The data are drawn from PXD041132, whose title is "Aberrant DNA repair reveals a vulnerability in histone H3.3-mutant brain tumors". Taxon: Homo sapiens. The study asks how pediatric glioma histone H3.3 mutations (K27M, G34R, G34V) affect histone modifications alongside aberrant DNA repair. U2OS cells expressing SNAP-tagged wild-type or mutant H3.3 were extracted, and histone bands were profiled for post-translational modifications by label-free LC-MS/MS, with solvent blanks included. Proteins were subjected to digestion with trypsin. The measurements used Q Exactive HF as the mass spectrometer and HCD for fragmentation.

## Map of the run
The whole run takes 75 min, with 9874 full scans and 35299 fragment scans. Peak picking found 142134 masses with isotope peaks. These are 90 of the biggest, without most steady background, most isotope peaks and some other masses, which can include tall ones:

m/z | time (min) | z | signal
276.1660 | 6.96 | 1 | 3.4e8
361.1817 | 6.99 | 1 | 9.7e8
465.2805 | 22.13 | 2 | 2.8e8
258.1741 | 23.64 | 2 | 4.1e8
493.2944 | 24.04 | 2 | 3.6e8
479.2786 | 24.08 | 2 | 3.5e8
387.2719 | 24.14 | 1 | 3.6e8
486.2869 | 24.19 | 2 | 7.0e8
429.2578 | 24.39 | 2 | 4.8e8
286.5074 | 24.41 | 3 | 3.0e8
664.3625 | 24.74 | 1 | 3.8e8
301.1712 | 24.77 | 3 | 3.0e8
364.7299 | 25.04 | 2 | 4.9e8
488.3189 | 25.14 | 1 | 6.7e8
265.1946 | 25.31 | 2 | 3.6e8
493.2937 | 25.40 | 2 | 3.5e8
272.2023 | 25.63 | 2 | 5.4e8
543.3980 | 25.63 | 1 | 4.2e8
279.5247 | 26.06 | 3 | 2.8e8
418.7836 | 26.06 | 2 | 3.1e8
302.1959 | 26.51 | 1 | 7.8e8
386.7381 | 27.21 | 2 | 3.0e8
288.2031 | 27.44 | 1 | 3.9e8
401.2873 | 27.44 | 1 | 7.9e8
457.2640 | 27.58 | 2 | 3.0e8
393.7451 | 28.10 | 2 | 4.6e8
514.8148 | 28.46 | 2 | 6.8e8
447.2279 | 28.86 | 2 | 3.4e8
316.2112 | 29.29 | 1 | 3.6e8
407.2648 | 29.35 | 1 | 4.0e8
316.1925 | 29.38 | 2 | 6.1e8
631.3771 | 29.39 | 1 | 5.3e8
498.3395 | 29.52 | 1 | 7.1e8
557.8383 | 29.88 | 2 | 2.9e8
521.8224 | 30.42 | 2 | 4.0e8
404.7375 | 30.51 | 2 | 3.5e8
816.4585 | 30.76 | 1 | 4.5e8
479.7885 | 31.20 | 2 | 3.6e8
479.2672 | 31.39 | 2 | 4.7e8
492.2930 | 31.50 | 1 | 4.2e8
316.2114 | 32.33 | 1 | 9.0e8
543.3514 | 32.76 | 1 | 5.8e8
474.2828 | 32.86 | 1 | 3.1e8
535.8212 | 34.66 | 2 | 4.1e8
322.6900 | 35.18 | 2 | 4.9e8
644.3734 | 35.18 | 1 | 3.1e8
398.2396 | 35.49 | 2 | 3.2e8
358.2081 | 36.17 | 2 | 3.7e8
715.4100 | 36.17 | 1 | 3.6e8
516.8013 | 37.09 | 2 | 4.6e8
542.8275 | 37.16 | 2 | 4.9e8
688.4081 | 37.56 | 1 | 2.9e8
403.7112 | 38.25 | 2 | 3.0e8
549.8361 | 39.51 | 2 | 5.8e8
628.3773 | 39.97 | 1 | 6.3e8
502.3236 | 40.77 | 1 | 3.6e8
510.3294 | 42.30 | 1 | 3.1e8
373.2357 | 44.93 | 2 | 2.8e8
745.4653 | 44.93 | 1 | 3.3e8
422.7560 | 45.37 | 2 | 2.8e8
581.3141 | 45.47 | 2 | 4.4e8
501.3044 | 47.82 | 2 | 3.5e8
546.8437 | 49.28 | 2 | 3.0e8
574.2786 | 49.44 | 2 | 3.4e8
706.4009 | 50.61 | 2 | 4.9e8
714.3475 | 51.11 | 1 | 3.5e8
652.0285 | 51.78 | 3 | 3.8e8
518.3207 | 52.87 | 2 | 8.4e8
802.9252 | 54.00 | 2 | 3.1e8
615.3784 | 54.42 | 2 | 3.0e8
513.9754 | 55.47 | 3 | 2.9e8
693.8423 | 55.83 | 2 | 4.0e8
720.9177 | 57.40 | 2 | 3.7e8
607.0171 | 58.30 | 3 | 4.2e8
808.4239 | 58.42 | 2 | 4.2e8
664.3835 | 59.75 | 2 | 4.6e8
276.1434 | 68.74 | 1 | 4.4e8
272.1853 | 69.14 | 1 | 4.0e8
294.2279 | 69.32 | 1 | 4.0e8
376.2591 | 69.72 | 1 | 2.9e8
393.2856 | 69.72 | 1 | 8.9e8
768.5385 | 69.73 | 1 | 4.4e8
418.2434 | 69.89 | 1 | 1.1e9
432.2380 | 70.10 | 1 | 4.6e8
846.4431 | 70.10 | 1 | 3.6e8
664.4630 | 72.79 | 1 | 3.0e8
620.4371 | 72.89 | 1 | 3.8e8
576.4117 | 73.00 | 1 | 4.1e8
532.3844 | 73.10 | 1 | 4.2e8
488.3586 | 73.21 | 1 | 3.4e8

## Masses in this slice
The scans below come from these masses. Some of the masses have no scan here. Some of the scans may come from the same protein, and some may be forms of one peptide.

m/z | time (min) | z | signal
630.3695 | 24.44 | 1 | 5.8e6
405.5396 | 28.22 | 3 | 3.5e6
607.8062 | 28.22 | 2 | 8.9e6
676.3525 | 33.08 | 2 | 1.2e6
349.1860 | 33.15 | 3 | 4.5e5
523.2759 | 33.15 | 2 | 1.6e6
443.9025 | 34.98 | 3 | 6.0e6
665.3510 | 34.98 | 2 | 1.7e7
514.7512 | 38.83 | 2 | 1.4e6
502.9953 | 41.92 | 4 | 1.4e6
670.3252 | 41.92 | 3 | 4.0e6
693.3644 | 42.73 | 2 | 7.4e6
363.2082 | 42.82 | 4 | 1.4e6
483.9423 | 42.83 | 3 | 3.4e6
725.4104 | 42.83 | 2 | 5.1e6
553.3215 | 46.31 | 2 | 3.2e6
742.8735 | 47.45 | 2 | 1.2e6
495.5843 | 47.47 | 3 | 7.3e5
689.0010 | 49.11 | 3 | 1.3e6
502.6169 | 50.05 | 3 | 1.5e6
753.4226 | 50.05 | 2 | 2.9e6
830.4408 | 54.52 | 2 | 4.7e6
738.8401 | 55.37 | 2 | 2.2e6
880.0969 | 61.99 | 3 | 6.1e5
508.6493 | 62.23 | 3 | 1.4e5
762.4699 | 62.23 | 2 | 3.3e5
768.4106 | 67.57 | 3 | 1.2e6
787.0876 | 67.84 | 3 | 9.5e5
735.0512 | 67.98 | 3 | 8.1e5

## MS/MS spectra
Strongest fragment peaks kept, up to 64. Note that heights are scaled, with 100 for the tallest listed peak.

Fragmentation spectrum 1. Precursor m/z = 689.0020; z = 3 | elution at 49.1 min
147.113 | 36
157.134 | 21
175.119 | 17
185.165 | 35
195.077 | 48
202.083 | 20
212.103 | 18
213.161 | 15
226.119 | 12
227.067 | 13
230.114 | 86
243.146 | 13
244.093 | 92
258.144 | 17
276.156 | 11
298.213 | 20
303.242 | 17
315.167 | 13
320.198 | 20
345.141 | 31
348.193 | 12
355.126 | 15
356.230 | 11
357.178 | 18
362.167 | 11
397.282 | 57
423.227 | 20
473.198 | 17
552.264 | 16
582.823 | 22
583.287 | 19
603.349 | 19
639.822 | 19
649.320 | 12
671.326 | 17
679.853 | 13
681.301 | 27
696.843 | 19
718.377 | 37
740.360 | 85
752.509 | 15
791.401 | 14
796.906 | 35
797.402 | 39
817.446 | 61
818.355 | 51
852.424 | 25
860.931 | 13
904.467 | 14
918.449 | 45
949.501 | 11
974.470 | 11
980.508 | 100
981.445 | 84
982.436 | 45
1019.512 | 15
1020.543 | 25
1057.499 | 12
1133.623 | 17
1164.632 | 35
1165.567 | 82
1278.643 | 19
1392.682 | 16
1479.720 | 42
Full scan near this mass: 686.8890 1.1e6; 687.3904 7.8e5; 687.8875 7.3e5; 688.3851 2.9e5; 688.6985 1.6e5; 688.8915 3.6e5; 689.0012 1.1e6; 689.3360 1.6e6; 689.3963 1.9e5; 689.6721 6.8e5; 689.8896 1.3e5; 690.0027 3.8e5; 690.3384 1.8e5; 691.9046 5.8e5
Peak identities: 147.11: y_1 +K | 276.16: y_2 +E | 423.23: y_3 +F | 552.26: y_4 +E | 681.30: y_5 +E | 818.36: y_6 +H | 981.45: y_7 +Y | 1165.57: y_8 +K(prop) | 583.29: y_8²⁺ | 1278.64: y_9 +I | 639.82: y_9²⁺ | 1392.68: y_10 +N | 696.84: y_10²⁺ | 1479.72: y_11 +S | 740.36: y_11²⁺ | 796.91: y_12²⁺ +I | 860.93: y_13²⁺ +Q | 918.45: y_14²⁺ +D | 230.11: b_2 +TQ | 345.14: b_3 +D | 473.20: b_4 +Q | 258.14: y_2-H2O | 852.42: y_13-NH3²⁺ | 212.10: b_2-H2O | 202.08: int SN | 244.09: int QD | 298.21: int IK(prop) | 315.17: int ISN | 320.20: int K(prop)Y-CO | 348.19: int K(prop)Y | 357.18: int DQI | 797.40: y_12²⁺ iso1
Assignment: TQDQISNIK(prop)YHEEFEK (strong, 90%)
Source protein: LIM and SH3 domain protein 1 (LASP1, Q14847)

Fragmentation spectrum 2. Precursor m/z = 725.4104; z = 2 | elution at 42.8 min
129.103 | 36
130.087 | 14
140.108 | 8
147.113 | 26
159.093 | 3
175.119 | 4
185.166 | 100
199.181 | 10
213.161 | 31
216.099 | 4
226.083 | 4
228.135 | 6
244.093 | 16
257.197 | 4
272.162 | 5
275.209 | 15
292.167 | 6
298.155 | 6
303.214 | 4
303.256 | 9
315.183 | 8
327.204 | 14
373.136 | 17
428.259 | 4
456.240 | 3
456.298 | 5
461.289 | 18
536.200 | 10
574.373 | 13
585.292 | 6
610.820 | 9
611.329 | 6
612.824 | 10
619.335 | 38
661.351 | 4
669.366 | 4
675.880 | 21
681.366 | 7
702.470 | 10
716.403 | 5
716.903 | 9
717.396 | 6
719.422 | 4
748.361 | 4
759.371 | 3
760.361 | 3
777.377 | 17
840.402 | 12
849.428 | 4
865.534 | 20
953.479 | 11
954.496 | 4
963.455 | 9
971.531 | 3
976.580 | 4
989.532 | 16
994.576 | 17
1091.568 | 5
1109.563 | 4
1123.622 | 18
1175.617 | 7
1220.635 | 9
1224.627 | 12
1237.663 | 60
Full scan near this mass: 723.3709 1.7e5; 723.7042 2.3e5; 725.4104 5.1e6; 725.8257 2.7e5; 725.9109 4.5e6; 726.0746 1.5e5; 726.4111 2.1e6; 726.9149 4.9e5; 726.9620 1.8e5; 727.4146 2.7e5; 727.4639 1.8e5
Peak identities: 147.11: y_1 +K | 275.21: y_2 +K | 461.29: y_3 +W | 574.37: y_4 +I | 702.47: y_5 +K | 865.53: y_6 +Y | 994.58: y_7 +E | 1123.62: y_8 +E | 1237.66: y_9 +N | 619.34: y_9²⁺ | 675.88: y_10²⁺ +I | 213.16: b_2 +VI | 327.20: b_3 +N | 585.29: b_5 +EE | 748.36: b_6 +Y | 989.53: b_8 +KI | 1175.62: b_9 +W | 129.10: y_1-H2O | 130.09: y_1-NH3 | 257.20: y_2-H2O | 1220.64: y_9-NH3 | 610.82: y_9-NH3²⁺ | 971.53: b_8-H2O | 185.17: a_2 | 716.40: prec-H2O²⁺ | 716.90: prec-NH3²⁺ | 216.10: int NE-CO | 226.08: int NE-H2O | 228.14: int IN | 244.09: int NE | 292.17: int YK | 315.18: int WK | 373.14: int NEE | 536.20: int NEEY | 159.09: W immonium
Assignment: VINEEYKIWKK (very strong, 99%)
Source protein: Histone-binding protein RBBP7 (RBBP7, Q16576) (or a close relative)

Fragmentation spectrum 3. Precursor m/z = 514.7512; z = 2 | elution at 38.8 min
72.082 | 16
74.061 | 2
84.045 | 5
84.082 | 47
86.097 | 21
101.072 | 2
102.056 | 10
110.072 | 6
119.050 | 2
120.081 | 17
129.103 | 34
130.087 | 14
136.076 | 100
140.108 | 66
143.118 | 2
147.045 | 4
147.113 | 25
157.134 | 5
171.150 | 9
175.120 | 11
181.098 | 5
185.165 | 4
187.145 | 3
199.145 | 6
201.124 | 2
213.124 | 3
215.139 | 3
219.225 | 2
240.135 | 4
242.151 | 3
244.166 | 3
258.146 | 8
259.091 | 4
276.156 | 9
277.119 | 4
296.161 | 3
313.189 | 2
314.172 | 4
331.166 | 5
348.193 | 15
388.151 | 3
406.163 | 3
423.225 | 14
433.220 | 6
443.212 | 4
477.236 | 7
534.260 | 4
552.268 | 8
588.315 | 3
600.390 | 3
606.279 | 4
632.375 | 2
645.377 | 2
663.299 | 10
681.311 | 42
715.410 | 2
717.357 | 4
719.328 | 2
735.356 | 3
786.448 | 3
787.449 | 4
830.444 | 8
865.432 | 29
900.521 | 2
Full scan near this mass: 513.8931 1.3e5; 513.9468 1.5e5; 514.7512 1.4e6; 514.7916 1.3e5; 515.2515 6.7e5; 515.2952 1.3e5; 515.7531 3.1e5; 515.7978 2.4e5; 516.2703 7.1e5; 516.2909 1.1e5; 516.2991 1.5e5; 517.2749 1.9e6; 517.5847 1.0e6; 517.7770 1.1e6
Peak identities: 147.11: y_1 +K | 276.16: y_2 +E | 423.23: y_3 +F | 552.27: y_4 +E | 681.31: y_5 +E | 865.43: y_6 +K(prop) | 433.22: y_6²⁺ | 348.19: b_2 +YK(prop) | 477.24: b_3 +E | 606.28: b_4 +E | 129.10: y_1-H2O | 130.09: y_1-NH3 | 258.15: y_2-H2O | 534.26: y_4-H2O | 663.30: y_5-H2O | 331.17: b_2-NH3 | 259.09: int EE | 277.12: int EF | 296.16: int K(prop)E-H2O | 314.17: int K(prop)E | 388.15: int EEF-H2O | 406.16: int EEF | 443.21: int K(prop)EE | 84.05: E-H2O immonium | 84.08: K-NH3 immonium | 102.06: E immonium | 120.08: F immonium | 136.08: Y immonium
Assignment: YK(prop)EEFEK (strong, 90%)
Source protein: LIM and SH3 domain protein 1 (LASP1, Q14847)

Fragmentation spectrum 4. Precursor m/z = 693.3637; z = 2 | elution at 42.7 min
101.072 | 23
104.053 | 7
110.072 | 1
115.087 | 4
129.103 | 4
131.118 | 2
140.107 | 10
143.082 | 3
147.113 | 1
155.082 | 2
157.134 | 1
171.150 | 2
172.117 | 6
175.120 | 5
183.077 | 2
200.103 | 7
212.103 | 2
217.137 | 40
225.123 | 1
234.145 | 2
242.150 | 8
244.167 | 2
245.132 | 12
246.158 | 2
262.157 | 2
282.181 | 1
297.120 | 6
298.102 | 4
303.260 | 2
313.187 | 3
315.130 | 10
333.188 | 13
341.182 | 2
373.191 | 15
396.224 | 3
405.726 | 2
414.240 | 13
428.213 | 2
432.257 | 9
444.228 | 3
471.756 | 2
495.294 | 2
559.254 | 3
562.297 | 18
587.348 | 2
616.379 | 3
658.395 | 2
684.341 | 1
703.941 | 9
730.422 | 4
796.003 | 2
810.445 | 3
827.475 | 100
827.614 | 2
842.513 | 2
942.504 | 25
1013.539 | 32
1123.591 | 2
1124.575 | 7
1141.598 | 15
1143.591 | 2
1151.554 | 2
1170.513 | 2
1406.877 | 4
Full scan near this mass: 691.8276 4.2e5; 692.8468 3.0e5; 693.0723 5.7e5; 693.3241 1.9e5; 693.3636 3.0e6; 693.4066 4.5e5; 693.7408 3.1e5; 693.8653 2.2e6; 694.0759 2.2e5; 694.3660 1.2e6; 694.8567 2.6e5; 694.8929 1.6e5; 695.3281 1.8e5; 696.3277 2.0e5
Peak identities: 175.12: y_1 +R | 246.16: y_2 +A | 333.19: y_3 +S | 432.26: y_4 +V | 616.38: y_5 +K(prop) | 730.42: y_6 +N | 827.48: y_7 +P | 414.24: y_7²⁺ | 942.50: y_8 +D | 471.76: y_8²⁺ | 1013.54: y_9 +A | 1141.60: y_10 +Q | 245.13: b_2 +ML | 373.19: b_3 +Q | 444.23: b_4 +A | 559.25: b_5 +D | 810.45: y_7-NH3 | 405.73: y_7-NH3²⁺ | 1123.59: y_10-H2O | 1124.58: y_10-NH3 | 562.30: y_10-H2O²⁺ | 217.14: a_2 | 200.10: int QA | 212.10: int PN | 242.15: int LQ | 313.19: int LQA | 315.13: int QAD | 396.22: int PNK(prop) | 428.21: int LQAD | 495.29: int PNK(prop)V | 101.07: Q immonium | 104.05: M immonium
Assignment: MLQADPNK(prop)VSAR (strong, 90%)
Source protein: RNA-splicing ligase RtcB homolog (RTCB, Q9Y3I0)

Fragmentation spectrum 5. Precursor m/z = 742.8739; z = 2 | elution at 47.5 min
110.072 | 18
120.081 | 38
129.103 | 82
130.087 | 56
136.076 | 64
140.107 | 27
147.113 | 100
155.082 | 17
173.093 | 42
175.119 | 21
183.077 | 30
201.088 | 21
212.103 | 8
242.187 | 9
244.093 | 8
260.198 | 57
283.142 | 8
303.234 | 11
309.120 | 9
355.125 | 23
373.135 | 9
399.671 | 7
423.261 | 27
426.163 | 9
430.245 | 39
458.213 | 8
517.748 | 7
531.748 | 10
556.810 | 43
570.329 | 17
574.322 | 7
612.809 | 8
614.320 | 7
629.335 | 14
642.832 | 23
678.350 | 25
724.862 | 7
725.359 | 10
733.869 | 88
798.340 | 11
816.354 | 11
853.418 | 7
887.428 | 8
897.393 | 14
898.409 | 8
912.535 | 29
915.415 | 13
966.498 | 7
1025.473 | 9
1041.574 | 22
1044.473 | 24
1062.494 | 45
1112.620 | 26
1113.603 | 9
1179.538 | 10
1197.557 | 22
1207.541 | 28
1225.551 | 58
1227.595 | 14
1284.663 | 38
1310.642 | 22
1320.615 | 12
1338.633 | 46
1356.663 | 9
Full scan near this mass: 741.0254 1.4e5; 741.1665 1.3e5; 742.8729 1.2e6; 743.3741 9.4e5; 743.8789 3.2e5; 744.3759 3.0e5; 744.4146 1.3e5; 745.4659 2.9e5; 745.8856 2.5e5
Peak identities: 147.11: y_1 +K | 260.20: y_2 +L | 423.26: y_3 +Y | 570.33: y_4 +F | 912.54: y_7 +SRV | 1041.57: y_8 +E | 1112.62: y_9 +A | 556.81: y_9²⁺ | 614.32: y_10²⁺ +D | 1284.66: y_11 +G | 642.83: y_11²⁺ | 678.35: y_12²⁺ +A | 201.09: b_2 +EA | 373.14: b_4 +GD | 816.35: b_8 | 915.42: b_9 +V | 458.21: b_9²⁺ | 1062.49: b_10 +F | 531.75: b_10²⁺ | 1225.55: b_11 +Y | 1338.63: b_12 +L | 129.10: y_1-H2O | 130.09: y_1-NH3 | 242.19: y_2-H2O | 183.08: b_2-H2O | 355.13: b_4-H2O | 426.16: b_5-H2O | 798.34: b_8-H2O | 399.67: b_8-H2O²⁺ | 1044.47: b_10-H2O | 1207.54: b_11-H2O | 1320.62: b_12-H2O | 173.09: a_2 | 887.43: a_9 | 1197.56: a_11 | 1310.64: a_12 | 733.87: prec-H2O²⁺ | 244.09: int AGD | 120.08: F immonium | 136.08: Y immonium
Assignment: EAGDAESRVFYLK (very strong, 99%)
Source protein: 14-3-3 protein sigma (SFN, P31947)

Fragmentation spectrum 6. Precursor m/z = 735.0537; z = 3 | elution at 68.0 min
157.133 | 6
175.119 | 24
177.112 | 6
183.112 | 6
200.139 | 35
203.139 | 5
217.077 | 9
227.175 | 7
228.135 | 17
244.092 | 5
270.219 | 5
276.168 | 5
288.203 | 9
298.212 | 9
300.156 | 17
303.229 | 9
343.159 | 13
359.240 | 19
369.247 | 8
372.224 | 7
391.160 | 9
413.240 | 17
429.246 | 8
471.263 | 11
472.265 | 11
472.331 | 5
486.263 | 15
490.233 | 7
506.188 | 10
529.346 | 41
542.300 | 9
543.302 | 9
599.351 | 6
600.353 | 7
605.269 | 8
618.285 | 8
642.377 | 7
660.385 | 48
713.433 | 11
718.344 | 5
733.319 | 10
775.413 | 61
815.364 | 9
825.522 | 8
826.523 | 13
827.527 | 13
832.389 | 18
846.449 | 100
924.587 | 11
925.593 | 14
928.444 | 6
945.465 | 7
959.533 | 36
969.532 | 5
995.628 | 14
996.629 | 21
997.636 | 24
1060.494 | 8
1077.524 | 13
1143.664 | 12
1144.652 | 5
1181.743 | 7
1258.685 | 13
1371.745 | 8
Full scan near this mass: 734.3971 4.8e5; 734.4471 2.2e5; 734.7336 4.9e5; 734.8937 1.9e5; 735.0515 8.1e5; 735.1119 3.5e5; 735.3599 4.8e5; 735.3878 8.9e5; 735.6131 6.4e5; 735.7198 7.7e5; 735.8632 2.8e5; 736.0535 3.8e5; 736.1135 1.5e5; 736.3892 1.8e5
Peak identities: 175.12: y_1 +R | 288.20: y_2 +I | 359.24: y_3 +A | 472.33: y_4 +I | 529.35: y_5 +G | 660.39: y_6 +M | 775.41: y_7 +D | 846.45: y_8 +A | 959.53: y_9 +L | 1143.66: y_10 +K(prop) | 1258.69: y_11 +D | 1371.75: y_12 +L | 228.14: b_2 +NL | 343.16: b_3 +D | 490.23: b_4 +F | 618.29: b_5 +Q | 733.32: b_6 +D | 832.39: b_7 +V | 945.47: b_8 +L | 1060.49: b_9 +D | 471.26: y_9-H2O²⁺ | 815.36: b_7-NH3 | 928.44: b_8-NH3 | 200.14: a_2 | 244.09: int QD | 270.22: int K(prop)L-CO | 298.21: int K(prop)L | 300.16: int DK(prop) | 369.25: int K(prop)LA | 391.16: int DFQ | 413.24: int LDK(prop) | 506.19: int DFQD
Assignment: NLDFQDVLDK(prop)LADMGIAIR (strong, 90%)
Source protein: RNA-splicing ligase RtcB homolog (RTCB, Q9Y3I0)

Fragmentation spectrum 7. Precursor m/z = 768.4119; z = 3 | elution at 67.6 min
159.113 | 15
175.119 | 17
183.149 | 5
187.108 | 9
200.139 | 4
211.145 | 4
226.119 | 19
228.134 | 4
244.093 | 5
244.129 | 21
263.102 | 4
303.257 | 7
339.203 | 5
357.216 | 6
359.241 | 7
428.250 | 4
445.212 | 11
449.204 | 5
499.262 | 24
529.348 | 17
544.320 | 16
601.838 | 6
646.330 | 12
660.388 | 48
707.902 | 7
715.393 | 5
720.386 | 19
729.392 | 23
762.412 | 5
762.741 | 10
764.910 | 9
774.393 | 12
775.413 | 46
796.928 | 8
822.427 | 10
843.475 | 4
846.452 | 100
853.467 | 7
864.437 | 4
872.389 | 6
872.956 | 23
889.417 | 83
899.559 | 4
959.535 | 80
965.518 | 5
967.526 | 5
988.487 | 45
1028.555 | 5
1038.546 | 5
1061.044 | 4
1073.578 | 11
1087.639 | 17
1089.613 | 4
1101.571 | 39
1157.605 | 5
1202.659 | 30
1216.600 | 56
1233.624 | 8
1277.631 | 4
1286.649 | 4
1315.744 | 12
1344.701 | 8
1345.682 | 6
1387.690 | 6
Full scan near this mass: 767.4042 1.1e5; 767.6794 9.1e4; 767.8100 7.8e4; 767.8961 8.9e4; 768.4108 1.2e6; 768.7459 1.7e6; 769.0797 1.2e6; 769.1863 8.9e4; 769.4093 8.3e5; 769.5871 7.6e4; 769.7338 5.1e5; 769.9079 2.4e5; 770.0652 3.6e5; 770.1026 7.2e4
Against scan 6, this peptide measures about 100.07 Da heavier. Shared peaks include scan 6's y_1, y_3, y_5, y_6, y_7, y_8 and y_9.
Peak identities: 175.12: y_1 +R | 359.24: y_3 +AI | 529.35: y_5 +GI | 660.39: y_6 +M | 775.41: y_7 +D | 846.45: y_8 +A | 959.54: y_9 +L | 1087.64: y_10 +K | 544.32: y_10²⁺ | 1202.66: y_11 +D | 601.84: y_11²⁺ | 1315.74: y_12 +L | 707.90: y_13²⁺ +V | 499.26: b_4 | 646.33: b_5 +F | 774.39: b_6 +Q | 889.42: b_7 +D | 445.21: b_7²⁺ | 988.49: b_8 +V | 1101.57: b_9 +L | 1216.60: b_10 +D | 1344.70: b_11 +K | 729.39: b_12²⁺ +L | 764.91: b_13²⁺ +A | 822.43: b_14²⁺ +D | 872.39: b_7-NH3 | 720.39: b_12-H2O²⁺ | 1073.58: a_9 | 762.41: prec-H2O³⁺ | 762.74: prec-NH3³⁺ | 200.14: int NL-CO | 228.13: int NL | 244.09: int QD | 244.13: int DK | 263.10: int DF | 357.22: int LDK | 428.25: int DKLA
Assignment: RNLDFQDVLDKLADMGIAIR (very strong, 99%)
Source protein: RNA-splicing ligase RtcB homolog (RTCB, Q9Y3I0)

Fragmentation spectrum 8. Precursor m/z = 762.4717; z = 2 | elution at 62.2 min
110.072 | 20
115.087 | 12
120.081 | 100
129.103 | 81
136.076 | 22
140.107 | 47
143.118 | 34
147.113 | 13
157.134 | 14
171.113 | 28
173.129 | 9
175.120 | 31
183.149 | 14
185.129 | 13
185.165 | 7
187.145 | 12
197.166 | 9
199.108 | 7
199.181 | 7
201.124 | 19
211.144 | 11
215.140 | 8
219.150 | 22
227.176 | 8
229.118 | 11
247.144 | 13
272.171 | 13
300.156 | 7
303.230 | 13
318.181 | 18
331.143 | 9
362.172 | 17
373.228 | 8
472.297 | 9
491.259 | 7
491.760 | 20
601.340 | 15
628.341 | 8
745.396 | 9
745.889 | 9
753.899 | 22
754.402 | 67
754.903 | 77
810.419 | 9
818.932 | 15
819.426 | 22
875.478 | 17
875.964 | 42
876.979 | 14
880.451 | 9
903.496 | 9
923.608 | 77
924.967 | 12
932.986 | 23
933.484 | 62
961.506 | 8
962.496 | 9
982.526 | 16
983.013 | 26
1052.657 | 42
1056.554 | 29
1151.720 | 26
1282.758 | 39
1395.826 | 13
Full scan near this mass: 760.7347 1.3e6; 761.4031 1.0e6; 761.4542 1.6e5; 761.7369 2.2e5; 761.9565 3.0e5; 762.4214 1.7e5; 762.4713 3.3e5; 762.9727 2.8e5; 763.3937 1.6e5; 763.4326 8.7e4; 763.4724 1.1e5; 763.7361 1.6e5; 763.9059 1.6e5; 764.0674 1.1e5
Peak identities: 175.12: y_1 +R | 923.61: y_8 | 1052.66: y_9 +E | 1151.72: y_10 +V | 1282.76: y_11 +M | 373.23: b_3 +KLM | 472.30: b_4 +V | 601.34: b_5 +E
Assignment: KLMVEPLQAILIR (very strong, 99%)
Source protein: Cullin-2 (CUL2, Q13617)

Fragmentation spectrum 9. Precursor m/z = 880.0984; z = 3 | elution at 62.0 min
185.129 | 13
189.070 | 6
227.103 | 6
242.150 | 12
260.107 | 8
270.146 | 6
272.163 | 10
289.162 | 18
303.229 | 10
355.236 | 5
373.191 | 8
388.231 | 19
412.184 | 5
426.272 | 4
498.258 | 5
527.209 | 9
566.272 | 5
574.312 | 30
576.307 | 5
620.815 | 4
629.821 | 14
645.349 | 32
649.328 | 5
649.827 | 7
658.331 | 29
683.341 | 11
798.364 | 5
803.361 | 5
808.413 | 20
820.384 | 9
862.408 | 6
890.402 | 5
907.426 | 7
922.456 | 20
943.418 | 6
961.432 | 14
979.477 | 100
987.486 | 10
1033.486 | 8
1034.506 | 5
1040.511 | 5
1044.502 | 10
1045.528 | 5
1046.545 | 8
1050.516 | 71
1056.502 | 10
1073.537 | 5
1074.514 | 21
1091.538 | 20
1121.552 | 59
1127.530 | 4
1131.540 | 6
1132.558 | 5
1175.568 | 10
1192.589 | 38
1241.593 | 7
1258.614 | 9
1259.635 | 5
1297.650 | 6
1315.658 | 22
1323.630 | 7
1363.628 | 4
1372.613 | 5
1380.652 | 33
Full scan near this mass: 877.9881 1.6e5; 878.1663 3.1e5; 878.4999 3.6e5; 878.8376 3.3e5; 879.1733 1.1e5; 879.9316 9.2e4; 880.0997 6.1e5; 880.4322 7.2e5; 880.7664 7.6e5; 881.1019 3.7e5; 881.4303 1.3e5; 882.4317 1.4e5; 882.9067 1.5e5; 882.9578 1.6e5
Peak identities: 289.16: y_2 +NR | 388.23: y_3 +V | 574.31: y_4 +W | 645.35: y_5 +A | 808.41: y_6 +Y | 922.46: y_7 +N | 979.48: y_8 +G | 1050.52: y_9 +A | 1121.55: y_10 +A | 1192.59: y_11 +A | 1323.63: y_12 +M | 1380.65: y_13 +G | 185.13: b_2 +IA | 272.16: b_3 +S | 498.26: b_5 +PE | 683.34: b_7 +GQ | 798.36: b_8 +D | 961.43: b_9 +Y | 1074.51: b_10 +L | 629.82: b_11²⁺ +K(prop) | 1315.66: b_12 +G | 658.33: b_12²⁺ | 1175.57: b_22²⁺ | 1033.49: y_9-NH3 | 1363.63: y_13-NH3 | 943.42: b_9-H2O | 1056.50: b_10-H2O | 620.82: b_11-H2O²⁺ | 1297.65: b_12-H2O | 649.33: b_12-H2O²⁺ | 907.43: b_18-NH3²⁺ | 189.07: int GM | 227.10: int PE | 242.15: int K(prop)G | 260.11: int GMA | 355.24: int LK(prop)G | 373.19: int K(prop)GM | 412.18: int PEGQ | 527.21: int PEGQD | 576.31: int DYLK(prop) | 649.83: b_12-H2O²⁺ iso1
Assignment: IASPEGQDYLK(prop)GMAAAGNYAWVNR (strong, 90%)
Source protein: RNA-splicing ligase RtcB homolog (RTCB, Q9Y3I0)

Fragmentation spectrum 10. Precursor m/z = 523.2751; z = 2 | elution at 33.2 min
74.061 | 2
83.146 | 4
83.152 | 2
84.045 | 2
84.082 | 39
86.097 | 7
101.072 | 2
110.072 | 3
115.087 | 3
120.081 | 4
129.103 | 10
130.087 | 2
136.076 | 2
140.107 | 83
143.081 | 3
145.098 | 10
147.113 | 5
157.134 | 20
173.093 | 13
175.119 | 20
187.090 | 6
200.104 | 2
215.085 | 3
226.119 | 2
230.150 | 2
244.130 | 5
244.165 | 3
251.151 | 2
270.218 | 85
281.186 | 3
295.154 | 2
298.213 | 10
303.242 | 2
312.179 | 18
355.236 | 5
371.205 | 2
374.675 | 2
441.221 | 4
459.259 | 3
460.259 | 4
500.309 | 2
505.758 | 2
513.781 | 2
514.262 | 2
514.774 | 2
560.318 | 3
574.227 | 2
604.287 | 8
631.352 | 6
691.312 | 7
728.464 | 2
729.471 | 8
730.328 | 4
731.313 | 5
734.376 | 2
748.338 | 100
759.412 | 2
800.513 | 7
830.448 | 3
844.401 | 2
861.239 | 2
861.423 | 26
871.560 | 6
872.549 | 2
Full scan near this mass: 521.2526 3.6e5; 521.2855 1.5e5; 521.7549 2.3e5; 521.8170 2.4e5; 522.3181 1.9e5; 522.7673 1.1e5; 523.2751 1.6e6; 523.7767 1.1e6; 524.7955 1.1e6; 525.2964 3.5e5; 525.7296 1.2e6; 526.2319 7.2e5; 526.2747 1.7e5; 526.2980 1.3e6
Peak identities: 175.12: y_1 +R | 312.18: y_2 +H | 441.22: y_3 +E | 604.29: y_4 +Y | 691.31: y_5 +S | 748.34: y_6 +G | 374.68: y_6²⁺ | 861.42: y_7 +L | 298.21: b_2 +K(prop)L | 355.24: b_3 +G | 734.38: b_6 +SYE | 295.15: y_2-NH3 | 730.33: y_6-H2O | 731.31: y_6-NH3 | 844.40: y_7-NH3 | 281.19: b_2-NH3 | 157.13: a_1 | 270.22: a_2 | 84.05: E-H2O immonium | 86.10: L/I immonium | 110.07: H immonium | 136.08: Y immonium
Assignment: K(prop)LGSYEHR (strong, 85%); or (prop)-KLGSYEHR (very weak, 5%)
Positional isomers that this scan does not fully resolve.
Source protein: Inter-alpha-trypsin inhibitor heavy chain H2 (ITIH2, P19823)

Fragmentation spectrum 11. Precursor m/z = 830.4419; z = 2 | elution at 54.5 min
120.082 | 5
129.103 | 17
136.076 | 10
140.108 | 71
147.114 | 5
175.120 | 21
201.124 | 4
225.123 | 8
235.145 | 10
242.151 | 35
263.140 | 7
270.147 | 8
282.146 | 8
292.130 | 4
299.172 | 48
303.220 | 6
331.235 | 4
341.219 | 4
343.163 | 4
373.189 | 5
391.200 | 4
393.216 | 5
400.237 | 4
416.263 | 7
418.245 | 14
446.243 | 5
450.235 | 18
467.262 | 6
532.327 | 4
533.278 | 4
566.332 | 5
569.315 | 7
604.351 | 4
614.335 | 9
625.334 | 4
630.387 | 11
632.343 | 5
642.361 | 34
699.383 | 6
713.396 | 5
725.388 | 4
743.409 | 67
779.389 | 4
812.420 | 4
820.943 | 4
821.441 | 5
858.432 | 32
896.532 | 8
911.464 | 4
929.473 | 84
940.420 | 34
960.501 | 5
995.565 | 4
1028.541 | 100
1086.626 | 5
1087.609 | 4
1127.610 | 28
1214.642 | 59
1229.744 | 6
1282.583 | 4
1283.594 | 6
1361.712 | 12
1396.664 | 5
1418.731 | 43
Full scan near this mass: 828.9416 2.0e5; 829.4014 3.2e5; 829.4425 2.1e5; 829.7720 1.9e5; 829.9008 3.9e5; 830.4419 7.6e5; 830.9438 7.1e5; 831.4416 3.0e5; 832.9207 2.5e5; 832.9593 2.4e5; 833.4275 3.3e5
Peak identities: 175.12: y_1 +R | 416.26: y_3 +LQ | 642.36: y_5 +PE | 743.41: y_6 +T | 858.43: y_7 +D | 929.47: y_8 +A | 1028.54: y_9 +V | 1127.61: y_10 +V | 1214.64: y_11 +S | 1361.71: y_12 +F | 1418.73: y_13 +G | 242.15: b_2 +GK(prop) | 299.17: b_3 +G | 446.24: b_4 +F | 533.28: b_5 +S | 632.34: b_6 +V | 625.33: y_5-NH3 | 911.46: y_8-H2O | 225.12: b_2-NH3 | 282.15: b_3-NH3 | 614.34: b_6-H2O | 713.40: b_7-H2O | 393.22: b_8-NH3²⁺ | 450.24: b_9-H2O²⁺ | 418.25: a_4 | 604.35: a_6 | 821.44: prec-H2O²⁺ | 292.13: int GFS | 391.20: int GFSV | 120.08: F immonium
Assignment: GK(prop)GFSVVADTPELQR (strong, 90%)
Source protein: LIM and SH3 domain protein 1 (LASP1, Q14847)

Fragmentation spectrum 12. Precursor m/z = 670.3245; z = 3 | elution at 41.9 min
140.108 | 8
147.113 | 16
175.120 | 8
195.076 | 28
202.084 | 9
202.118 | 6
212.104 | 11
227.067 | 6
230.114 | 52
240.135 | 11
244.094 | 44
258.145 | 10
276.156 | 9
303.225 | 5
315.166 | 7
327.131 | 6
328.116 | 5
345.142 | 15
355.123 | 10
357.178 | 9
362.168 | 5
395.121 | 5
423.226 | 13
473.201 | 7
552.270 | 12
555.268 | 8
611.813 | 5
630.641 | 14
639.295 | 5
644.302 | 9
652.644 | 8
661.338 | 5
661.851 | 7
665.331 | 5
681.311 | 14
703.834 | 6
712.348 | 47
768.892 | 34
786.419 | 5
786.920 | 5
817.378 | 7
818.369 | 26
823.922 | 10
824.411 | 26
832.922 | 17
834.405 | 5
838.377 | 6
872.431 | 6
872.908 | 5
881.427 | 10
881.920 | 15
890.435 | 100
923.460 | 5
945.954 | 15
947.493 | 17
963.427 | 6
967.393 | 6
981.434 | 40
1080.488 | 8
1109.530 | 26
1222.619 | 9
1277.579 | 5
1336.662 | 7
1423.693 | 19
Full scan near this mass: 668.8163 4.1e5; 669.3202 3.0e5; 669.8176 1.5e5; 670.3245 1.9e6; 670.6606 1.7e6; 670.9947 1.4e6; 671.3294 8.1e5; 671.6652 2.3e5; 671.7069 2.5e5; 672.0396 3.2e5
Against scan 1, this peptide measures about 56.03 Da lighter. Shared peaks include scan 1's b_4, y_1, y_2, y_3, y_4, y_5, y_6 and y_7. Moved by the same mass, divided by the ion's charge: scan 1's y_8 to 1109.53, y_8²⁺ to 555.27, y_9 to 1222.62, y_9²⁺ to 611.81, y_10 to 1336.66.
Peak identities: 147.11: y_1 +K | 276.16: y_2 +E | 423.23: y_3 +F | 552.27: y_4 +E | 681.31: y_5 +E | 818.37: y_6 +H | 981.43: y_7 +Y | 1109.53: y_8 +K | 555.27: y_8²⁺ | 1222.62: y_9 +I | 611.81: y_9²⁺ | 1336.66: y_10 +N | 1423.69: y_11 +S | 712.35: y_11²⁺ | 768.89: y_12²⁺ +I | 832.92: y_13²⁺ +Q | 890.44: y_14²⁺ +D | 230.11: b_2 +TQ | 345.14: b_3 +D | 473.20: b_4 +Q | 258.15: y_2-H2O | 963.43: y_7-H2O | 703.83: y_11-NH3²⁺ | 823.92: y_13-H2O²⁺ | 824.41: y_13-NH3²⁺ | 881.43: y_14-H2O²⁺ | 881.92: y_14-NH3²⁺ | 945.95: y_15-NH3²⁺ | 212.10: b_2-H2O | 327.13: b_3-H2O | 328.12: b_3-NH3 | 202.12: a_2 | 202.08: int SN | 244.09: int QD | 315.17: int ISN | 357.18: int DQI
Assignment: TQDQISNIKYHEEFEK (very strong, 99%)
Source protein: LIM and SH3 domain protein 1 (LASP1, Q14847)

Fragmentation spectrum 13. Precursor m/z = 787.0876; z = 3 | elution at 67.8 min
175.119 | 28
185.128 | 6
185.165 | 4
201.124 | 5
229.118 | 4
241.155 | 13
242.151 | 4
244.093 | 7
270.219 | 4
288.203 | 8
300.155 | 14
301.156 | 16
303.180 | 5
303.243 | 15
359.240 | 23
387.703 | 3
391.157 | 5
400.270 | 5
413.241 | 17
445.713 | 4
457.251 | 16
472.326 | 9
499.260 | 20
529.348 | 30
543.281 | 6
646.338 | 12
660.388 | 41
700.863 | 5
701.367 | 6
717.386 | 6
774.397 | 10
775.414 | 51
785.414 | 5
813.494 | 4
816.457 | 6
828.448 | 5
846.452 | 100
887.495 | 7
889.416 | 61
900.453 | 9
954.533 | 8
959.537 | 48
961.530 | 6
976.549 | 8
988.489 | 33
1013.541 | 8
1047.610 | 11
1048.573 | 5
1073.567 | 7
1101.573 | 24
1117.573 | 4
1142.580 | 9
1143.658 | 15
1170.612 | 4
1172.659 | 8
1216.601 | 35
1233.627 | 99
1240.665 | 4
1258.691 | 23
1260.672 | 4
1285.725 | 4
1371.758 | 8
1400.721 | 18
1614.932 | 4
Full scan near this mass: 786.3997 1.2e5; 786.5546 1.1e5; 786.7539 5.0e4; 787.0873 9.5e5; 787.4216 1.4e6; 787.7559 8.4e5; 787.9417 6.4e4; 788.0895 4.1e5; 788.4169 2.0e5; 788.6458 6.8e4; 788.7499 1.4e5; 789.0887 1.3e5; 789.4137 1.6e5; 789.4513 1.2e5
Compared with scan 7, the neutral mass is about 56.03 Da heavier. The peaks in common include scan 7's b_10, y_1, y_3, y_5, y_6, y_7, y_8 and y_9. Moved by the same mass: scan 7's b_11 to 1400.72, y_10 to 1143.66, y_11 to 1258.69, y_12 to 1371.76.
Peak identities: 175.12: y_1 +R | 288.20: y_2 +I | 359.24: y_3 +A | 472.33: y_4 +I | 529.35: y_5 +G | 660.39: y_6 +M | 775.41: y_7 +D | 846.45: y_8 +A | 959.54: y_9 +L | 1143.66: y_10 +K(prop) | 1258.69: y_11 +D | 1371.76: y_12 +L | 499.26: b_4 | 646.34: b_5 +F | 774.40: b_6 +Q | 387.70: b_6²⁺ | 889.42: b_7 +D | 988.49: b_8 +V | 1101.57: b_9 +L | 1216.60: b_10 +D | 1400.72: b_11 +K(prop) | 700.86: b_11²⁺ | 828.45: y_8-H2O | 1240.67: y_11-H2O | 185.13: int LA | 201.12: int LD-CO | 229.12: int LD | 242.15: int GIA | 244.09: int QD | 300.16: int DK(prop) | 413.24: int LDK(prop) | 701.37: b_11²⁺ iso1
Assignment: RNLDFQDVLDK(prop)LADMGIAIR (strong, 90%)
Source protein: RNA-splicing ligase RtcB homolog (RTCB, Q9Y3I0)

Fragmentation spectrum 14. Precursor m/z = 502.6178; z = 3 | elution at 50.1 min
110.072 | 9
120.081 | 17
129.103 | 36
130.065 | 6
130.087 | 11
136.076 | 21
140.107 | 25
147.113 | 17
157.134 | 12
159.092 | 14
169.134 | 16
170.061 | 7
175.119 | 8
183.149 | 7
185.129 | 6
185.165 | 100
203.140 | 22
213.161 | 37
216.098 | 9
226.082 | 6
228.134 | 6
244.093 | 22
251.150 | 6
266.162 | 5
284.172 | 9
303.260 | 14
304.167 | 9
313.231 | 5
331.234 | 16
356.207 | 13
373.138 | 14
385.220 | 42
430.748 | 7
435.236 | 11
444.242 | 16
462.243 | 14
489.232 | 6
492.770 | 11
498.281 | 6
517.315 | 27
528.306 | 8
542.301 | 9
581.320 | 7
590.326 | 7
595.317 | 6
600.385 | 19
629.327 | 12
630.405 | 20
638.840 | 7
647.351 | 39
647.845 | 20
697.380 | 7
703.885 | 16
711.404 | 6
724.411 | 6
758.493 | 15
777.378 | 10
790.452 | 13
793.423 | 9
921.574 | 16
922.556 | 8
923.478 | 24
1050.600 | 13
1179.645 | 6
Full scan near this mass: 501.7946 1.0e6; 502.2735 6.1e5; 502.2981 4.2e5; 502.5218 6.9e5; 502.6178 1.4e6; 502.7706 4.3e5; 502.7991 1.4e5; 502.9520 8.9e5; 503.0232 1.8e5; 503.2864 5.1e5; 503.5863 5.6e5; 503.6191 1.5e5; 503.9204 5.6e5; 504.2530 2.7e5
Compared with scan 2, the neutral mass is about 56.03 Da heavier. The peaks in common include that scan's b_2 and y_1. Shifted by that mass: scan 2's y_2 to 331.23, y_3 to 517.32, y_4 to 630.41, y_5 to 758.49, y_6 to 921.57.
Peak identities: 147.11: y_1 +K | 331.23: y_2 +K(prop) | 517.32: y_3 +W | 630.41: y_4 +I | 758.49: y_5 +K | 921.57: y_6 +Y | 1050.60: y_7 +E | 1179.65: y_8 +E | 590.33: y_8²⁺ | 647.35: y_9²⁺ +N | 703.89: y_10²⁺ +I | 213.16: b_2 +VI | 129.10: y_1-H2O | 130.09: y_1-NH3 | 581.32: y_8-H2O²⁺ | 638.84: y_9-NH3²⁺ | 185.17: a_2 | 216.10: int NE-CO | 226.08: int NE-H2O | 228.13: int IN | 244.09: int NE | 373.14: int NEE | 136.08: Y immonium | 159.09: W immonium
Assignment: VINEEYKIWK(prop)K (strong, 90%)
Source protein: Histone-binding protein RBBP7 (RBBP7, Q16576) (or a close relative)

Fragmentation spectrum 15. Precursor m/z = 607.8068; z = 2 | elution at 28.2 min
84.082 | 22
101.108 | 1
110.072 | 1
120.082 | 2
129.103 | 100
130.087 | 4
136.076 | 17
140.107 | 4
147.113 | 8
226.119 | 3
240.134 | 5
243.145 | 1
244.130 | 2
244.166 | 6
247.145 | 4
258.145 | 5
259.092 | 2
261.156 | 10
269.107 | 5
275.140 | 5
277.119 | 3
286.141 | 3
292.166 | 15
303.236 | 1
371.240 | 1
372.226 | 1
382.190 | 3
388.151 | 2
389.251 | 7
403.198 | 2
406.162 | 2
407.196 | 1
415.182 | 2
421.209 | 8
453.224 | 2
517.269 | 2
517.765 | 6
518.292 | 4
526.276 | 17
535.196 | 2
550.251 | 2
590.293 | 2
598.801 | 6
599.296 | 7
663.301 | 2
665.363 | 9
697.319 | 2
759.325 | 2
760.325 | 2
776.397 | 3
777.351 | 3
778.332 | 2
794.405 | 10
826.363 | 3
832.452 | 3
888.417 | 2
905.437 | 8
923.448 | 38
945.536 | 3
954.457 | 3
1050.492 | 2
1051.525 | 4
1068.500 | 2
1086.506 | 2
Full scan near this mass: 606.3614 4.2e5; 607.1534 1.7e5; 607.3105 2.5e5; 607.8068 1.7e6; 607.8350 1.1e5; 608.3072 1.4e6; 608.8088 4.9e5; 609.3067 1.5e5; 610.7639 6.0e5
Peak identities: 147.11: y_1 +K | 261.16: y_2 +N | 389.25: y_3 +K | 518.29: y_4 +E | 665.36: y_5 +F | 794.41: y_6 +E | 923.45: y_7 +E | 526.28: y_8²⁺ +K | 292.17: b_2 +YK | 421.21: b_3 +E | 550.25: b_4 +E | 697.32: b_5 +F | 826.36: b_6 +E | 954.46: b_7 +K | 1068.50: b_8 +N | 129.10: y_1-H2O | 130.09: y_1-NH3 | 243.15: y_2-H2O | 244.13: y_2-NH3 | 371.24: y_3-H2O | 372.23: y_3-NH3 | 776.40: y_6-H2O | 905.44: y_7-H2O | 453.22: y_7-H2O²⁺ | 517.27: y_8-H2O²⁺ | 517.77: y_8-NH3²⁺ | 275.14: b_2-NH3 | 403.20: b_3-H2O | 1050.49: b_8-H2O | 598.80: prec-H2O²⁺ | 599.30: prec-NH3²⁺ | 240.13: int KE-H2O | 258.15: int KE | 259.09: int EE | 277.12: int EF | 388.15: int EEF-H2O | 406.16: int EEF | 84.08: K-NH3 immonium | 101.11: K immonium | 120.08: F immonium | 136.08: Y immonium
Assignment: YKEEFEKNK (very strong, 99%)
Source protein: LIM and SH3 domain protein 1 (LASP1, Q14847)

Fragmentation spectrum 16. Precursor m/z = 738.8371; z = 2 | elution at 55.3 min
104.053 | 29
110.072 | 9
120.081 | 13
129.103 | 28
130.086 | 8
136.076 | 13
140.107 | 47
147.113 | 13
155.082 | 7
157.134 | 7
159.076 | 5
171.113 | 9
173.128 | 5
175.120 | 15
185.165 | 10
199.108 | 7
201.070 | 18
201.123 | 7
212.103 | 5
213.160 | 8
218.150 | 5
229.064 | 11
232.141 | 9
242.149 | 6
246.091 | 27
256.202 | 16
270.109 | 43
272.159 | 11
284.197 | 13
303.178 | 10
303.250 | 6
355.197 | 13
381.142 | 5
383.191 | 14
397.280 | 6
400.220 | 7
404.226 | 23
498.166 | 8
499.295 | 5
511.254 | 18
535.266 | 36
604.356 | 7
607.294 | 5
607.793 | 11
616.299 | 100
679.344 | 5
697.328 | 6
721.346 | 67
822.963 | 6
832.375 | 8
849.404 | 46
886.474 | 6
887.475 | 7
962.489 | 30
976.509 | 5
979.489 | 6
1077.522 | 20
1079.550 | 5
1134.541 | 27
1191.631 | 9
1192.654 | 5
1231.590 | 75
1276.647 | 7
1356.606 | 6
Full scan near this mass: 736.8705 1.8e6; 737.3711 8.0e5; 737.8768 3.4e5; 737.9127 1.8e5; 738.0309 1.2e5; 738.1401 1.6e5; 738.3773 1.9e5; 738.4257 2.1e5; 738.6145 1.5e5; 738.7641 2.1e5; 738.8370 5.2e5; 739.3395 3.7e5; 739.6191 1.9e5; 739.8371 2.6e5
Peak identities: 175.12: y_1 +R | 232.14: y_2 +G | 303.18: y_3 +A | 404.23: y_4 +T | 535.27: y_5 +M | 721.35: y_6 +W | 849.40: y_7 +Q | 962.49: y_8 +L | 1077.52: y_9 +D | 1134.54: y_10 +G | 1231.59: y_11 +P | 616.30: y_11²⁺ | 246.09: b_2 +MN | 832.38: y_7-NH3 | 607.29: y_11-H2O²⁺ | 229.06: b_2-NH3 | 498.17: b_5-NH3 | 155.08: int PG | 212.10: int NP | 242.15: int LQ | 270.11: int PGD | 383.19: int PGDL | 511.25: int PGDLQ | 697.33: int PGDLQW | 104.05: M immonium
Assignment: MNPGDLQWMTAGR (very strong, 99%)
Source protein: Pirin (PIR, O00625)

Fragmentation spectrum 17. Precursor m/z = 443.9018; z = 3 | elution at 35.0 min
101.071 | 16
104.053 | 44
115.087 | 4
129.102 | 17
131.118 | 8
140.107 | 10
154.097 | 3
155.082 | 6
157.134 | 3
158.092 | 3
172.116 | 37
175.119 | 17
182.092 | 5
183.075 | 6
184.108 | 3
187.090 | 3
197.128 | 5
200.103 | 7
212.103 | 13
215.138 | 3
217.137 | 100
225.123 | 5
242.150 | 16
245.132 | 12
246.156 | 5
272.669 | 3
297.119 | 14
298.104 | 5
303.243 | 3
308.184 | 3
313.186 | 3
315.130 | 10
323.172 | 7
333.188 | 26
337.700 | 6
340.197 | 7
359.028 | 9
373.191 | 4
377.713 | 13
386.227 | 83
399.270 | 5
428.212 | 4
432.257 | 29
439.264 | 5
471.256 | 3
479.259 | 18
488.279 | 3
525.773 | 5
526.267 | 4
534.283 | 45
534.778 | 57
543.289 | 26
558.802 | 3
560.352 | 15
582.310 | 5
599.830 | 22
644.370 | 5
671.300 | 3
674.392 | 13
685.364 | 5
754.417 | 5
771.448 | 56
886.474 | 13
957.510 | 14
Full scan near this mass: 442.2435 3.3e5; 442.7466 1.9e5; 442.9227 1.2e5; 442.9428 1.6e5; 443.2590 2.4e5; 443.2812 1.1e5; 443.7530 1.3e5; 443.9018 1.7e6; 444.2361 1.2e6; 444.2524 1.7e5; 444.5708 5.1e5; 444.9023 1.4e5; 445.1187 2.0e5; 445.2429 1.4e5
Against scan 4, the neutral mass is about 56.03 Da lighter. Shared peaks include that scan's b_2, b_3, y_1, y_2, y_3 and y_4. Moved by the same mass, divided by the ion's charge: that scan's y_5 to 560.35, y_6 to 674.39, y_7 to 771.45, y_7²⁺ to 386.23, y_8 to 886.47.
Peak identities: 175.12: y_1 +R | 246.16: y_2 +A | 333.19: y_3 +S | 432.26: y_4 +V | 560.35: y_5 +K | 674.39: y_6 +N | 337.70: y_6²⁺ | 771.45: y_7 +P | 386.23: y_7²⁺ | 886.47: y_8 +D | 957.51: y_9 +A | 479.26: y_9²⁺ | 543.29: y_10²⁺ +Q | 599.83: y_11²⁺ +L | 245.13: b_2 +ML | 373.19: b_3 +Q | 158.09: y_1-NH3 | 754.42: y_7-NH3 | 377.71: y_7-NH3²⁺ | 534.28: y_10-H2O²⁺ | 534.78: y_10-NH3²⁺ | 217.14: a_2 | 184.11: int PN-CO | 200.10: int QA | 212.10: int PN | 242.15: int LQ | 313.19: int LQA | 315.13: int QAD | 340.20: int PNK | 428.21: int LQAD | 439.26: int PNKV | 101.07: Q immonium | 104.05: M immonium
Assignment: MLQADPNKVSAR (very strong, 99%)
Source protein: RNA-splicing ligase RtcB homolog (RTCB, Q9Y3I0)

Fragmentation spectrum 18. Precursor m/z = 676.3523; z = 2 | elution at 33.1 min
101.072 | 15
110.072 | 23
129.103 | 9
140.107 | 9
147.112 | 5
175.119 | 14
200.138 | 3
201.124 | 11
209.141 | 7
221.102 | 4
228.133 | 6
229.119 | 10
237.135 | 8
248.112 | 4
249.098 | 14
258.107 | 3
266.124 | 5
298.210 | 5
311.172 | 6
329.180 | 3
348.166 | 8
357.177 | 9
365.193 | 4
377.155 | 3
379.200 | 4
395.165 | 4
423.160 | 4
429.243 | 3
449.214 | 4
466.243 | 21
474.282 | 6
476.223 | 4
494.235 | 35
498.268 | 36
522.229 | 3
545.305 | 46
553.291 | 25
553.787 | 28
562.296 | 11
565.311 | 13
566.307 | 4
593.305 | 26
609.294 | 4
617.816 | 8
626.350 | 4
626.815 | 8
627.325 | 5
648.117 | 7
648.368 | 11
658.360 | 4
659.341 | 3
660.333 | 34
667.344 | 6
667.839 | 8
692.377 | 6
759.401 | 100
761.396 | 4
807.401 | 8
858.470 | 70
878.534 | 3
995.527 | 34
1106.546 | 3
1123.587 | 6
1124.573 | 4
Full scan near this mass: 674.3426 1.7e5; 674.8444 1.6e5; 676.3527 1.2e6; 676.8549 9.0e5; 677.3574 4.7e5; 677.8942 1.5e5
Peak identities: 175.12: y_1 +R | 545.31: y_4 +GK(prop)E | 660.33: y_5 +D | 759.40: y_6 +V | 858.47: y_7 +V | 995.53: y_8 +H | 498.27: y_8²⁺ | 1123.59: y_9 +Q | 562.30: y_9²⁺ | 626.82: y_10²⁺ +E | 229.12: b_2 +VE | 357.18: b_3 +Q | 494.24: b_4 +H | 593.31: b_5 +V | 692.38: b_6 +V | 807.40: b_7 +D | 553.29: y_9-H2O²⁺ | 553.79: y_9-NH3²⁺ | 617.82: y_10-H2O²⁺ | 476.22: b_4-H2O | 201.12: a_2 | 329.18: a_3 | 466.24: a_4 | 565.31: a_5 | 667.34: prec-H2O²⁺ | 667.84: prec-NH3²⁺ | 209.14: int HV-CO | 237.14: int HV | 258.11: int EQ | 266.12: int QH | 365.19: int QHV | 377.16: int EQH-H2O | 395.17: int EQH | 101.07: Q immonium | 110.07: H immonium
Assignment: VEQHVVDGK(prop)ER (strong, 90%)
Source protein: RNA-splicing ligase RtcB homolog (RTCB, Q9Y3I0)

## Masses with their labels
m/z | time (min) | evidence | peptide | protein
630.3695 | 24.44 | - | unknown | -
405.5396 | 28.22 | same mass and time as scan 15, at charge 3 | YKEEFEKNK | LASP1
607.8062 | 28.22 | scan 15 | YKEEFEKNK | LASP1
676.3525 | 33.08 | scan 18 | VEQHVVDGK(prop)ER | RTCB
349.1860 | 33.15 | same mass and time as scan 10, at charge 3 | K(prop)LGSYEHR (site uncertain) | ITIH2
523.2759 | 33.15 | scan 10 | K(prop)LGSYEHR (site uncertain) | ITIH2
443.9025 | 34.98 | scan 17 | MLQADPNKVSAR | RTCB
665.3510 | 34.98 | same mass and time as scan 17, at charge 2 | MLQADPNKVSAR | RTCB
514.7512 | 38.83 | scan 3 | YK(prop)EEFEK | LASP1
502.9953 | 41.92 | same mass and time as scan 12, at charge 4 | TQDQISNIKYHEEFEK | LASP1
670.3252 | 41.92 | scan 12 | TQDQISNIKYHEEFEK | LASP1
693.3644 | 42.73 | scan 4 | MLQADPNK(prop)VSAR | RTCB
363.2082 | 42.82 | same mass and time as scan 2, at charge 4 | VINEEYKIWKK | RBBP7 (or a close relative)
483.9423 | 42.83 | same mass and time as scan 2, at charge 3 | VINEEYKIWKK | RBBP7 (or a close relative)
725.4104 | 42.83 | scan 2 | VINEEYKIWKK | RBBP7 (or a close relative)
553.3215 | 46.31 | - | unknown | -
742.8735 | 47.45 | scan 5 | EAGDAESRVFYLK | SFN
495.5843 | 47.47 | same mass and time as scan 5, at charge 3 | EAGDAESRVFYLK | SFN
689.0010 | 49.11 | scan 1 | TQDQISNIK(prop)YHEEFEK | LASP1
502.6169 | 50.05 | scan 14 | VINEEYKIWK(prop)K | RBBP7 (or a close relative)
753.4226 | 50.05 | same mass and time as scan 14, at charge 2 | VINEEYKIWK(prop)K | RBBP7 (or a close relative)
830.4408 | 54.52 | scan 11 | GK(prop)GFSVVADTPELQR | LASP1
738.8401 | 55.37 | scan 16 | MNPGDLQWMTAGR | PIR
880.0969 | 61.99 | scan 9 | IASPEGQDYLK(prop)GMAAAGNYAWVNR | RTCB
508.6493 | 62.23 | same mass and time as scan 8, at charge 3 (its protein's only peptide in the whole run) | KLMVEPLQAILIR | CUL2 (rests on one peptide)
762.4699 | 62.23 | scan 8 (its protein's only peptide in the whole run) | KLMVEPLQAILIR | CUL2 (rests on one peptide)
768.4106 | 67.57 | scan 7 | RNLDFQDVLDKLADMGIAIR | RTCB
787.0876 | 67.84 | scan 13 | RNLDFQDVLDK(prop)LADMGIAIR | RTCB
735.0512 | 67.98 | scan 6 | NLDFQDVLDK(prop)LADMGIAIR | RTCB

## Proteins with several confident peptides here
- Scans 1, 3, 11, 12 and 15: 4 peptides of LIM and SH3 domain protein 1 (LASP1, Q14847). These scans cover residues 86-109 and 113-128 of its 261 residues.
- Scans 4, 6, 7, 9, 13, 17 and 18: 5 peptides of RNA-splicing ligase RtcB homolog (RTCB, Q9Y3I0). These scans cover residues 199-210, 298-321, 358-368 and 441-460 of its 505 residues.